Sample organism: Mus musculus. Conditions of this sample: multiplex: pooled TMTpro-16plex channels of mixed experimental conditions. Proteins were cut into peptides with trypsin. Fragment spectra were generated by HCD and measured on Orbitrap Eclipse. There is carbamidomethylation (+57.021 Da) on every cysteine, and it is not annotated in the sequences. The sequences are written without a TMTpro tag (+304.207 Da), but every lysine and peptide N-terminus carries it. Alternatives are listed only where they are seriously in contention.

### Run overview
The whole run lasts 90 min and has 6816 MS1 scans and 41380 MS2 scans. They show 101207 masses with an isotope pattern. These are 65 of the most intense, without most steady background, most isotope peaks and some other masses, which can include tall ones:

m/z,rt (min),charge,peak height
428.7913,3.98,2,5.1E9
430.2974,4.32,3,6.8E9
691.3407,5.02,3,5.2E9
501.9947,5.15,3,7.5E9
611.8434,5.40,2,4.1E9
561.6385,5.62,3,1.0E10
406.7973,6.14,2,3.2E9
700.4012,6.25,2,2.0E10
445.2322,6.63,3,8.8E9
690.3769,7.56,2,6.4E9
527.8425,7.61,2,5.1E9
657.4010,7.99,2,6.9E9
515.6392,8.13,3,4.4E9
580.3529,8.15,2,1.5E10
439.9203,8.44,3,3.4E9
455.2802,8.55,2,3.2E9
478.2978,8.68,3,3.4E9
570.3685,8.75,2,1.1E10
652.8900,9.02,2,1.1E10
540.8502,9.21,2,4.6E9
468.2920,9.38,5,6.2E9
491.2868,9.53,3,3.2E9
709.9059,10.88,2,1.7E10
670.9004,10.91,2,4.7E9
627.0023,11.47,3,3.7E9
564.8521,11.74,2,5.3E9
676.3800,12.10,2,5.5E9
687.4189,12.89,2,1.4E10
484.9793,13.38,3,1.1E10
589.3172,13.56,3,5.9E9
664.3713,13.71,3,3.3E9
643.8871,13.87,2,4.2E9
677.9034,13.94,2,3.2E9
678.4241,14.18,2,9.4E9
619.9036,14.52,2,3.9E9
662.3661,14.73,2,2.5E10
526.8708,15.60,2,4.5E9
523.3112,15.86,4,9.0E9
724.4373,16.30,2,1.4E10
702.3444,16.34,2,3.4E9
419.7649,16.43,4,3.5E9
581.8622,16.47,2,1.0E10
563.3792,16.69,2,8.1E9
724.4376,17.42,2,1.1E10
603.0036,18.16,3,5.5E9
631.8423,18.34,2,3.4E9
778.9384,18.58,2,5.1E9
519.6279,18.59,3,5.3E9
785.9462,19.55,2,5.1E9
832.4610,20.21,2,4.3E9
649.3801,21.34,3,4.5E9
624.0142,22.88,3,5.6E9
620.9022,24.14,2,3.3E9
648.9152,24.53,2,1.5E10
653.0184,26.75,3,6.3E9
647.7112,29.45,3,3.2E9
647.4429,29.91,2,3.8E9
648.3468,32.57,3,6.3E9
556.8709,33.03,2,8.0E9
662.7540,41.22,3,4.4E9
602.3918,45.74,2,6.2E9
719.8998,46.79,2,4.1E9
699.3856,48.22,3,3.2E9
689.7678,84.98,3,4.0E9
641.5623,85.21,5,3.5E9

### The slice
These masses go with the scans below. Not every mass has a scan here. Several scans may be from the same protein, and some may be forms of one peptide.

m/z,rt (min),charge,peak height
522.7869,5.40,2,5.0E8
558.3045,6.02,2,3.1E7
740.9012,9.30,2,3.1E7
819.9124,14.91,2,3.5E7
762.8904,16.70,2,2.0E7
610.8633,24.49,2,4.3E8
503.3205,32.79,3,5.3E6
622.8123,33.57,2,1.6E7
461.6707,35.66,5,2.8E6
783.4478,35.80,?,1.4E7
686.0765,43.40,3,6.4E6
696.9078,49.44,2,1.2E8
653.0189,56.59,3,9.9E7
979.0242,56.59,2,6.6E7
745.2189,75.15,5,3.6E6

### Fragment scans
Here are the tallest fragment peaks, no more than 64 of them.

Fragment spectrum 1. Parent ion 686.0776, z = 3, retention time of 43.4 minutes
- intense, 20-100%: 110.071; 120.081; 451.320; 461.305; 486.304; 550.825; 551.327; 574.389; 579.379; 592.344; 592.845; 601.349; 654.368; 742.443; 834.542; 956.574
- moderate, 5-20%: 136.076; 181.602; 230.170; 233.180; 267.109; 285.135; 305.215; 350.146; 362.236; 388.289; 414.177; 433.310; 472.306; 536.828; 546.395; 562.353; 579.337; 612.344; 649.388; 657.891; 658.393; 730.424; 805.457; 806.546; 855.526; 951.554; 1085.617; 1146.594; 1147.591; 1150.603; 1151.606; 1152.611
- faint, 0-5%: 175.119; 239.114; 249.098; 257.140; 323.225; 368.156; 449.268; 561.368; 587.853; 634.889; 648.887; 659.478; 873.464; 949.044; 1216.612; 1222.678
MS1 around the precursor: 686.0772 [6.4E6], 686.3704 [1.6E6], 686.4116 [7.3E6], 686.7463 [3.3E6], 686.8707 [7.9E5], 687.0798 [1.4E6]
Fragment assignments:
451.320  y1 +K
579.379  y2 +Q
742.443  y3 +Y
855.526  y4 +L
956.574  y5 +T
1085.617  y6 +E
1222.678  y7 +H
362.236  b1 +G
461.305  b2 +V
574.389  b3 +I
834.542  b5 +LF
486.304  b6^2+ +H
550.825  b7^2+ +E
601.349  b8^2+ +T
657.891  b9^2+ +L
561.368  y2-H2O
562.353  y2-NH3
592.344  b8-H2O^2+
648.887  b9-H2O^2+
730.424  b10-H2O^2+
433.310  a2
546.395  a3
806.546  a5
239.114  int(HE-CO)
249.098  int(HE-H2O)
257.140  int(FH-CO)
267.109  int(HE)
285.135  int(FH)
350.146  int(HET-H2O)
368.156  int(HET)
414.177  int(FHE)
110.071  imm H
120.081  imm F
136.076  imm Y
305.215  tag ion
551.327  b7^2+ iso1
592.845  b8-H2O^2+ iso1
658.393  b9^2+ iso1
Potential peptides: {"GVILFHETLYQK": "99%"}

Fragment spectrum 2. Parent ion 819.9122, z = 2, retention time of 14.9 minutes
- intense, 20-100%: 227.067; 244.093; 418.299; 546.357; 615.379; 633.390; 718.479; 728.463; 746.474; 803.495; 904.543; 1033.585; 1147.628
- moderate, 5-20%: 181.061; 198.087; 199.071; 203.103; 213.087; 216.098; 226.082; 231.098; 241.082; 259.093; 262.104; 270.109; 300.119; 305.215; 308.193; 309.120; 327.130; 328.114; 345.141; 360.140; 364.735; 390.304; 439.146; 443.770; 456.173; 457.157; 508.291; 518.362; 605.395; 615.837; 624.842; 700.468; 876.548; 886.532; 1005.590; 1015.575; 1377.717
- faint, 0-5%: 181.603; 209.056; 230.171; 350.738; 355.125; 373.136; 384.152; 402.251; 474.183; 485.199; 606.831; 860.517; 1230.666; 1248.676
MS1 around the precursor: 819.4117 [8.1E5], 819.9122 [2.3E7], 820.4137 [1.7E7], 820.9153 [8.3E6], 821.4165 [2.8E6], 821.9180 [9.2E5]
Fragment assignments:
262.104  y2 +EN
418.299  b1 +L
546.357  b2 +Q
633.390  b3 +S
746.474  b4 +I
803.495  b5 +G
904.543  b6 +T
1033.585  b7 +E
1147.628  b8 +N
1248.676  b9 +T
1377.717  b10 +E
244.093  y2-H2O
373.136  y3-H2O
474.183  y4-H2O
615.379  b3-H2O
728.463  b4-H2O
886.532  b6-H2O
1015.575  b7-H2O
1230.666  b9-H2O
390.304  a1
518.362  a2
605.395  a3
718.479  a4
876.548  a6
1005.590  a7
198.087  int(QS-H2O)
203.103  int(TE-CO)
213.087  int(TE-H2O)
216.098  int(QS)
231.098  int(TE)
241.082  int(EE-H2O)
259.093  int(EE)
327.130  int(TEN-H2O)
345.141  int(TEN)
360.140  int(TEE)
305.215  tag ion
Potential peptides: {"LQSIGTENTEEN": "99%"}

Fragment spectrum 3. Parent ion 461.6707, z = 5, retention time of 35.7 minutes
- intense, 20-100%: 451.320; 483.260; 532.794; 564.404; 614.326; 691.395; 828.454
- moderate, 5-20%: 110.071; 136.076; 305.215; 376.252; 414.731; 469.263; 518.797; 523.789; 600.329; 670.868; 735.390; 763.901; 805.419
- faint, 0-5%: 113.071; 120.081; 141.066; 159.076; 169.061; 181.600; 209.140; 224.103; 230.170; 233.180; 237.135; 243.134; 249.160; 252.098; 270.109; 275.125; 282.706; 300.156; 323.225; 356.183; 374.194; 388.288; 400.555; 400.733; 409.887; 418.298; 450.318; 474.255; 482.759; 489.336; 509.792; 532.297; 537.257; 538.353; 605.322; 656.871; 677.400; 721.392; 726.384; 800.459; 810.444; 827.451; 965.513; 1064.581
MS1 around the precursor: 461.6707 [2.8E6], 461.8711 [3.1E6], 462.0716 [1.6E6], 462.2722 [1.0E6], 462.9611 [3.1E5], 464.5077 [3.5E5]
Fragment assignments:
451.320  y1 +K
564.404  y2 +L
282.706  y2^2+
376.252  b1 +A
489.336  b2 +L
691.395  b4 +SD
828.454  b5 +H
414.731  b5^2+
965.513  b6 +H
483.260  b6^2+
1064.581  b7 +V
532.794  b7^2+
614.326  b8^2+ +Y
409.887  b8^3+
670.868  b9^2+ +L
735.390  b10^2+ +E
763.901  b11^2+ +G
810.444  b5-H2O
474.255  b6-H2O^2+
523.789  b7-H2O^2+
605.322  b8-H2O^2+
726.384  b10-H2O^2+
805.419  b12-H2O^2+
800.459  a5
141.066  int(GT-H2O)
159.076  int(GT)
209.140  int(HV-CO)
237.135  int(HV)
243.134  int(LE)
275.125  int(HH)
300.156  int(LEG)
374.194  int(HHV)
537.257  int(HHVY)
110.071  imm H
136.076  imm Y
305.215  tag ion
Potential peptides: {"ALSDHHVYLEGTLLK": "99%"}

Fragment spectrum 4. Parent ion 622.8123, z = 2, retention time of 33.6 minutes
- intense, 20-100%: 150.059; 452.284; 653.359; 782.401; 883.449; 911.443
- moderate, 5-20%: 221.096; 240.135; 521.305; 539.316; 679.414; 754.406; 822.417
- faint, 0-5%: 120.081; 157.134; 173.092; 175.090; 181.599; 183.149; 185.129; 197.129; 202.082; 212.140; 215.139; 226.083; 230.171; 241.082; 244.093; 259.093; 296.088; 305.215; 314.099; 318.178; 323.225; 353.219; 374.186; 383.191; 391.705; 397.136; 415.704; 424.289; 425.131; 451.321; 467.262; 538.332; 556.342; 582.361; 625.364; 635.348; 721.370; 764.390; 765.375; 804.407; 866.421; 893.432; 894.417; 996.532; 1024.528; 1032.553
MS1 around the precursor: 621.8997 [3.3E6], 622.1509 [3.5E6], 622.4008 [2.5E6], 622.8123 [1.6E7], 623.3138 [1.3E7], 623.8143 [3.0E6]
Fragment assignments:
150.059  y1 +M
221.096  y2 +A
452.284  b1 +F
539.316  b2 +S
653.359  b3 +N
782.401  b4 +E
911.443  b5 +E
1024.528  b6 +I
521.305  b2-H2O
635.348  b3-H2O
764.390  b4-H2O
765.375  b4-NH3
893.432  b5-H2O
894.417  b5-NH3
424.289  a1
625.364  a3
754.406  a4
883.449  a5
996.532  a6
157.134  int(IA-CO)
185.129  int(IA)
202.082  int(SN)
226.083  int(NE-H2O)
241.082  int(EE-H2O)
244.093  int(NE)
259.093  int(EE)
120.081  imm F
305.215  tag ion
Potential peptides: {"FSNEEIAM": "99%"}

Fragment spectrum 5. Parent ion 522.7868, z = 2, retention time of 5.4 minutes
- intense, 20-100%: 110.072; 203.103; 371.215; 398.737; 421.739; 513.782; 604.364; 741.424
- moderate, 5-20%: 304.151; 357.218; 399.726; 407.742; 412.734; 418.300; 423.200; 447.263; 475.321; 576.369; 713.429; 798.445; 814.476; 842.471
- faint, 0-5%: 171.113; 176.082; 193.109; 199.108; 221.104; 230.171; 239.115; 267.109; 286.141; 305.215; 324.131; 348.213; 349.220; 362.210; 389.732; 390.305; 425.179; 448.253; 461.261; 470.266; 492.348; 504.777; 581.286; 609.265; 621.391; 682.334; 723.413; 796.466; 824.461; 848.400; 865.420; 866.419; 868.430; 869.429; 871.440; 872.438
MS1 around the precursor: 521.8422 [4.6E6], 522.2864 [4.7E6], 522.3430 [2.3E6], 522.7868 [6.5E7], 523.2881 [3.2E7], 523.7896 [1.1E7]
Fragment assignments:
203.103  y2 +PS
304.151  y3 +T
418.300  b1 +I
475.321  b2 +G
604.364  b3 +E
741.424  b4 +H
371.215  b4^2+
842.471  b5 +T
421.739  b5^2+
470.266  b6^2+ +P
286.141  y3-H2O
423.200  y4-H2O
609.265  y6-H2O
723.413  b4-H2O
362.210  b4-H2O^2+
824.461  b5-H2O
412.734  b5-H2O^2+
461.261  b6-H2O^2+
390.305  a1
576.369  a3
713.429  a4
814.476  a5
513.782  precursor-H2O^2+
171.113  int(TP-CO)
199.108  int(TP)
221.104  int(HT-H2O)
239.115  int(HT)
267.109  int(EH)
324.131  int(GEH)
425.179  int(GEHT)
110.072  imm H
305.215  tag ion
Potential peptides: {"IGEHTPS": "98%"}

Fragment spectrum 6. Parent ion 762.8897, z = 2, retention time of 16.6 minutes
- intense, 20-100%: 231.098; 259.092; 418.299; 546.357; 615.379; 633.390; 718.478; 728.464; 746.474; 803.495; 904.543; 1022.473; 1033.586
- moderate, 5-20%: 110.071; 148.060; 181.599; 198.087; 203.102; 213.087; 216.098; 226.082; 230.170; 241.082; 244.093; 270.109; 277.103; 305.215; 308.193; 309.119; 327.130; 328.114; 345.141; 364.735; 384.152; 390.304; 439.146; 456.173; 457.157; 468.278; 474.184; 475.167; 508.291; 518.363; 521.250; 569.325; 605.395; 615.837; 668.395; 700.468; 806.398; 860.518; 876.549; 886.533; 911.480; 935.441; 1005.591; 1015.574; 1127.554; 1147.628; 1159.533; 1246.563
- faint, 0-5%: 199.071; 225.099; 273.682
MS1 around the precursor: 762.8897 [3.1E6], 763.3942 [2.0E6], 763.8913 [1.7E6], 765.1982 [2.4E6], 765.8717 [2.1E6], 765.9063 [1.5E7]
Relative to scan 2, the neutral mass is about 114.05 Da lighter. Recurring here: scan 2's b1, b2, b3, b4, b5, b6, b7 and b8. Moved by the same mass: scan 2's y2 to 148.060 (y1 here).
Fragment assignments:
148.060  y1 +E
277.103  y2 +E
418.299  b1 +L
546.357  b2 +Q
633.390  b3 +S
746.474  b4 +I
803.495  b5 +G
904.543  b6 +T
1033.586  b7 +E
1147.628  b8 +N
259.092  y2-H2O
474.184  y4-H2O
475.167  y4-NH3
615.379  b3-H2O
728.464  b4-H2O
886.533  b6-H2O
1015.574  b7-H2O
390.304  a1
518.363  a2
605.395  a3
718.478  a4
876.549  a6
1005.591  a7
198.087  int(QS-H2O)
203.102  int(TE-CO)
213.087  int(TE-H2O)
216.098  int(QS)
226.082  int(EN-H2O)
231.098  int(TE)
244.093  int(EN)
327.130  int(TEN-H2O)
345.141  int(TEN)
305.215  tag ion
Potential peptides: {"LQSIGTENTEE": "99%"}

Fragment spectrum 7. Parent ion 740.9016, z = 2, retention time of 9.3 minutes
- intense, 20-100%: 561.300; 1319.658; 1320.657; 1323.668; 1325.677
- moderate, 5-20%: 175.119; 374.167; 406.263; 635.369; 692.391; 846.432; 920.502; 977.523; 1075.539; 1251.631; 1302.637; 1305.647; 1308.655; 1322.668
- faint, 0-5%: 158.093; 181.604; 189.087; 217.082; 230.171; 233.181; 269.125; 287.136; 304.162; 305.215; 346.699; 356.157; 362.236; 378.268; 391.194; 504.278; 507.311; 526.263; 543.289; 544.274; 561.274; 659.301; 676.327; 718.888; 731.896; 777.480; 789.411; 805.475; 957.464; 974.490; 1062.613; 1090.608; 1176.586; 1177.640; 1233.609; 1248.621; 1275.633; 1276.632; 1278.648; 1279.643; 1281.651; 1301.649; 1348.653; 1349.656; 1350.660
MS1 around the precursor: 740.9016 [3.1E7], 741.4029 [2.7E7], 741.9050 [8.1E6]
Fragment assignments:
175.119  y1 +R
304.162  y2 +E
391.194  y3 +S
504.278  y4 +L
561.300  y5 +G
676.327  y6 +D
789.411  y7 +L
846.432  y8 +G
974.490  y9 +Q
1075.539  y10 +T
406.263  b1 +T
507.311  b2 +T
635.369  b3 +Q
692.391  b4 +G
805.475  b5 +L
920.502  b6 +D
977.523  b7 +G
1090.608  b8 +L
1177.640  b9 +S
158.093  y1-NH3
287.136  y2-NH3
374.167  y3-NH3
543.289  y5-H2O
544.274  y5-NH3
659.301  y6-NH3
957.464  y9-NH3
378.268  a1
777.480  a5
1062.613  a8
731.896  precursor-H2O^2+
189.087  int(SE-CO)
217.082  int(SE)
305.215  tag ion
Potential peptides: {"TTQGLDGLSER": "99%"}

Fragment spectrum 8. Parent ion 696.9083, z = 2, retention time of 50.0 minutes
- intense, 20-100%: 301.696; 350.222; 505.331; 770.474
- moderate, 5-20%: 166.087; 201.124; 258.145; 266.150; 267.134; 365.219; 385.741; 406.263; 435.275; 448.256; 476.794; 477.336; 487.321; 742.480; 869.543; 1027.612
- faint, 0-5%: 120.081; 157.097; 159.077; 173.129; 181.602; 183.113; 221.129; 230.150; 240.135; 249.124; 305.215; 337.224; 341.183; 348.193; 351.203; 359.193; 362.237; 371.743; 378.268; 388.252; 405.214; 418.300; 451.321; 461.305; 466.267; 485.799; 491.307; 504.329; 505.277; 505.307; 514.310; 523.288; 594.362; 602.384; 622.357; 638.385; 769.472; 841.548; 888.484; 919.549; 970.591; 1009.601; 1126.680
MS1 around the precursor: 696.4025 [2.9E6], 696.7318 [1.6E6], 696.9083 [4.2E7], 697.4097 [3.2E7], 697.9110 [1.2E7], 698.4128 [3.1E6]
Fragment assignments:
166.087  y1 +F
267.134  y2 +T
888.484  y9
406.263  b1 +T
505.331  b2 +V
602.384  b3 +P
770.474  b5 +PA
869.543  b6 +V
970.591  b7 +T
1027.612  b8 +G
1126.680  b9 +V
249.124  y2-H2O
348.193  y3-H2O
405.214  y4-H2O
487.321  b2-H2O
1009.601  b8-H2O
378.268  a1
477.336  a2
742.480  a5
841.548  a6
157.097  int(GV)
159.077  int(TG)
173.129  int(VT-CO)
183.113  int(VT-H2O)
201.124  int(VT)
240.135  int(VTG-H2O)
258.145  int(VTG)
266.150  int(PPA)
359.193  int(TGVT)
365.219  int(VPPA)
466.267  int(PPAVT)
523.288  int(PPAVTG)
120.081  imm F
305.215  tag ion
Potential peptides: {"TVPPAVTGVTF": "99%"}

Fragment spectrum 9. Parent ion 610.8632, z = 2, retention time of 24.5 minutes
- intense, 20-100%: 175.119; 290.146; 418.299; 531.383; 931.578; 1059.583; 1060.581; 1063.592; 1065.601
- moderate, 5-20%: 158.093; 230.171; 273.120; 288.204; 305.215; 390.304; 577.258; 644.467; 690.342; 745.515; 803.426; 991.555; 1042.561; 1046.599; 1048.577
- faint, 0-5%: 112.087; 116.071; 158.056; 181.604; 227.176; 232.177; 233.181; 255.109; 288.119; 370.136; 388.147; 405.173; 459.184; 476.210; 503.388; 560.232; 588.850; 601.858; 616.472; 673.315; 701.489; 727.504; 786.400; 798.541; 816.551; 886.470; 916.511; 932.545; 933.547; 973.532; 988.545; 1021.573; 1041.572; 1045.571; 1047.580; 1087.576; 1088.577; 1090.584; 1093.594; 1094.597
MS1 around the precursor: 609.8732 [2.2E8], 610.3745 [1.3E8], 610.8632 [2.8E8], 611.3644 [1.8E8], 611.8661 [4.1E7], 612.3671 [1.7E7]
Fragment assignments:
175.119  y1 +R
290.146  y2 +D
405.173  y3 +D
476.210  y4 +A
577.258  y5 +T
690.342  y6 +L
803.426  y7 +L
418.299  b1 +L
531.383  b2 +L
644.467  b3 +L
745.515  b4 +T
816.551  b5 +A
931.578  b6 +D
1046.599  b7 +D
158.093  y1-NH3
273.120  y2-NH3
388.147  y3-NH3
459.184  y4-NH3
560.232  y5-NH3
673.315  y6-NH3
786.400  y7-NH3
727.504  b4-H2O
798.541  b5-H2O
390.304  a1
503.388  a2
616.472  a3
601.858  precursor-H2O^2+
227.176  int(LL)
288.119  int(TAD)
112.087  imm R-NH3
305.215  tag ion
Potential peptides: {"LLLTADDR": "99%"}

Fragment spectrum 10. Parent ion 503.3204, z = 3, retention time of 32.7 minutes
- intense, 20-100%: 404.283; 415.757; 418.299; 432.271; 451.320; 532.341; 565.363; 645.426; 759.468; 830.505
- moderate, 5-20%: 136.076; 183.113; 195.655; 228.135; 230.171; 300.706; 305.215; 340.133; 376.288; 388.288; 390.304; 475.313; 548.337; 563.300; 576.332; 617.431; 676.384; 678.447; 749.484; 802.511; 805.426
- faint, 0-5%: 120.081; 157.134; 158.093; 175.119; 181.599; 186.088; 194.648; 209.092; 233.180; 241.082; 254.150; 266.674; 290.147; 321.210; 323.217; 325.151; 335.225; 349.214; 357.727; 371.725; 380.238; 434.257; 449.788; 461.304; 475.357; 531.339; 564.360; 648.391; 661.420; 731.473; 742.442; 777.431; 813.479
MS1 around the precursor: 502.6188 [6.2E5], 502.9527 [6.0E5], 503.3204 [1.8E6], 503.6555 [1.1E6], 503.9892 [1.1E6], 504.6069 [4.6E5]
Fragment assignments:
451.320  y1 +K
565.363  y2 +N
678.447  y3 +I
749.484  y4 +A
432.271  y5^2+ +N
418.299  b1 +I
532.341  b2 +N
645.426  b3 +L
759.468  b4 +N
830.505  b5 +A
548.337  y2-NH3
661.420  y3-NH3
731.473  y4-H2O
742.442  b4-NH3
813.479  b5-NH3
390.304  a1
617.431  a3
802.511  a5
158.093  int(NA-CO)
186.088  int(NA)
228.135  int(NL)
305.215  tag ion
Potential peptides: {"INLNAINK": "99%"}

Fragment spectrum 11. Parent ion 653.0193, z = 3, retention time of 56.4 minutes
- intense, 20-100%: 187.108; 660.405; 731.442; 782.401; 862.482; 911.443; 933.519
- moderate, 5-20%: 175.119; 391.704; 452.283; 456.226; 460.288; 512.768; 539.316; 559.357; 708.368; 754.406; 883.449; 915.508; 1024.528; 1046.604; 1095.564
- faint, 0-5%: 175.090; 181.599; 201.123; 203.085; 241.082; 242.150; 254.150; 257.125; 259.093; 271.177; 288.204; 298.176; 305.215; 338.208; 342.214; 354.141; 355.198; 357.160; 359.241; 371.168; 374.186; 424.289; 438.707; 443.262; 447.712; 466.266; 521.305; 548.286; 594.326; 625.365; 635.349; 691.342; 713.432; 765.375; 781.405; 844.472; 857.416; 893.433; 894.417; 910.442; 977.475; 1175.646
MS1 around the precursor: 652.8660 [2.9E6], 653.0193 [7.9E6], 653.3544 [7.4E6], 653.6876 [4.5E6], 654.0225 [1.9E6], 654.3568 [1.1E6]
Relative to scan 4, the neutral mass is about 712.43 Da heavier. Shared peaks include that scan's b1, b2, b4, b5 and b6. Moved by the same mass: that scan's y1 to 862.482 (y8 here), y2 to 933.519 (y9 here).
Fragment assignments:
175.119  y1 +R
288.204  y2 +L
359.241  y3 +A
460.288  y4 +T
559.357  y5 +V
660.405  y6 +T
731.442  y7 +A
862.482  y8 +M
933.519  y9 +A
1046.604  y10 +I
1175.646  y11 +E
452.283  b1 +F
539.316  b2 +S
782.401  b4 +NE
911.443  b5 +E
1024.528  b6 +I
1095.564  b7 +A
271.177  y2-NH3
342.214  y3-NH3
443.262  y4-NH3
713.432  y7-H2O
844.472  y8-H2O
915.508  y9-H2O
521.305  b2-H2O
635.349  b3-H2O
765.375  b4-NH3
893.433  b5-H2O
894.417  b5-NH3
424.289  a1
625.365  a3
754.406  a4
883.449  a5
175.090  int(AM-CO)
201.123  int(TV)
203.085  int(AM)
241.082  int(EE-H2O)
259.093  int(EE)
305.215  tag ion
Potential peptides: {"FSNEEIAMATVTALR": "99%"}

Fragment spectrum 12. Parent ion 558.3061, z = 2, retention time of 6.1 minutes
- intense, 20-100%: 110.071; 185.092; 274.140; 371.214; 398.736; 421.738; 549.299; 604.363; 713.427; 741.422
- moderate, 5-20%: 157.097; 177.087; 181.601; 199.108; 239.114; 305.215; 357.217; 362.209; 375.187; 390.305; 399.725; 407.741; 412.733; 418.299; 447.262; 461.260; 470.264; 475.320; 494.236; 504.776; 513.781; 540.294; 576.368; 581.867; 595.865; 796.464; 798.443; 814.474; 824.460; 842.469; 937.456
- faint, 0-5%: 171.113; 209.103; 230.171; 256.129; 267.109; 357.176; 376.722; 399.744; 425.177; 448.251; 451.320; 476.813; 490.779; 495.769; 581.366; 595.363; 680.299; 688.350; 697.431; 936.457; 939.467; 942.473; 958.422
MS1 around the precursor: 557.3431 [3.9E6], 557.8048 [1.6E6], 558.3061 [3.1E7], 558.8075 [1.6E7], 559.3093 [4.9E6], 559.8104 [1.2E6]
Relative to scan 5, this peptide measures about 71.04 Da heavier. Recurring here: that scan's b1, b2, b3, b4, b4^2+, b5, b5^2+ and b6^2+. Moved by the same mass: scan 5's y2 to 274.140 (y3 here), y3 to 375.187 (y4 here).
Fragment assignments:
177.087  y2 +SA
274.140  y3 +P
375.187  y4 +T
418.299  b1 +I
475.320  b2 +G
604.363  b3 +E
741.422  b4 +H
371.214  b4^2+
842.469  b5 +T
421.738  b5^2+
470.264  b6^2+ +P
513.781  b7^2+ +S
256.129  y3-H2O
357.176  y4-H2O
494.236  y5-H2O
680.299  y7-H2O
362.209  b4-H2O^2+
824.460  b5-H2O
412.733  b5-H2O^2+
461.260  b6-H2O^2+
504.776  b7-H2O^2+
390.305  a1
576.368  a3
713.427  a4
814.474  a5
549.299  precursor-H2O^2+
157.097  int(PS-CO)
171.113  int(TP-CO)
185.092  int(PS)
199.108  int(TP)
239.114  int(HT)
267.109  int(EH)
425.177  int(GEHT)
110.071  imm H
305.215  tag ion
Potential peptides: {"IGEHTPSA": "99%"}

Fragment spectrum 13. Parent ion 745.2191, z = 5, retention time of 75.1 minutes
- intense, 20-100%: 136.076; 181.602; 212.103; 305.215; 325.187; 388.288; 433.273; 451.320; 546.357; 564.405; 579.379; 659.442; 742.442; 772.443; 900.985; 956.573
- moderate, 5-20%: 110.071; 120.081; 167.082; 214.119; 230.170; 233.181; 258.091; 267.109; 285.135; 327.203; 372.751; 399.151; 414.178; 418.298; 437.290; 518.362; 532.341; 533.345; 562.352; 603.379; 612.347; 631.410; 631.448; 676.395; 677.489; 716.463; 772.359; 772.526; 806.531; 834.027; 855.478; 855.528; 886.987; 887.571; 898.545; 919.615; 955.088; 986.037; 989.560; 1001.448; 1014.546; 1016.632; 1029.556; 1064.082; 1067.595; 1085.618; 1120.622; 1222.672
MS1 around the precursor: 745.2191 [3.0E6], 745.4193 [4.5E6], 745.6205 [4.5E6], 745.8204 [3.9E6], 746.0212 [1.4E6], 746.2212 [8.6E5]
Compared with scan 1, the neutral mass is about 1665.85 Da heavier. The peaks in common include that scan's y1, y2, y3, y4, y5, y6 and y7.
Fragment assignments:
451.320  y1 +K
579.379  y2 +Q
742.442  y3 +Y
855.528  y4 +L
956.573  y5 +T
1085.618  y6 +E
1222.672  y7 +H
433.273  b1 +Q
546.357  b2 +L
659.442  b3 +L
772.526  b4 +L
772.443  b11^2+
900.985  b13^2+ +PC
986.037  b15^2+ +IG
1014.546  b16^2+ +G
1064.082  b17^2+ +V
1120.622  b18^2+ +I
562.352  y2-NH3
518.362  a2
631.448  a3
212.103  int(NP)
214.119  int(VN)
258.091  int(PC)
267.109  int(HE)
285.135  int(FH)
327.203  int(IGGV)
414.178  int(FHE)
110.071  imm H
120.081  imm F
136.076  imm Y
305.215  tag ion
Potential peptides: {"QLLLTADDRVNPCIGGVILFHETLYQK": "99%"}

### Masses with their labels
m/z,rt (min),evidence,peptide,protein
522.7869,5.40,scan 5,IGEHTPS,Aldoa
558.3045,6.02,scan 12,IGEHTPSA,Aldoa
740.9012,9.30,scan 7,TTQGLDGLSER,Aldoa
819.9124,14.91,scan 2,LQSIGTENTEEN,Aldoa
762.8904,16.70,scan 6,LQSIGTENTEE,Aldoa
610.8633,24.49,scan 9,LLLTADDR,Aldoa
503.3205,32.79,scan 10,INLNAINK,Aldoa
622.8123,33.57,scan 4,FSNEEIAM,Aldoa
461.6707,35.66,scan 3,ALSDHHVYLEGTLLK,Aldoa (or a close relative)
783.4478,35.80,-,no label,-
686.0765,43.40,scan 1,GVILFHETLYQK,Aldoa (or a close relative)
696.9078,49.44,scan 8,TVPPAVTGVTF,Aldoa
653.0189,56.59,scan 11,FSNEEIAMATVTALR,Aldoa
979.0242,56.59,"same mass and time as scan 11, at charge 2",FSNEEIAMATVTALR,Aldoa
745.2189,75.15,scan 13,QLLLTADDRVNPCIGGVILFHETLYQK,Aldoa

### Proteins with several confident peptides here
- Scans 1, 2, 3, 4, 5, 6, 7, 8, 9, 10, 11, 12 and 13: 13 peptides of Fructose-bisphosphate aldolase A (Aldoa, P05064). These scans cover residues 44-55, 61-87, 124-134, 154-161, 216-230, 244-258, 260-270 and 282-289 of its 364 residues. 2 of the peptides could also come from a close relative.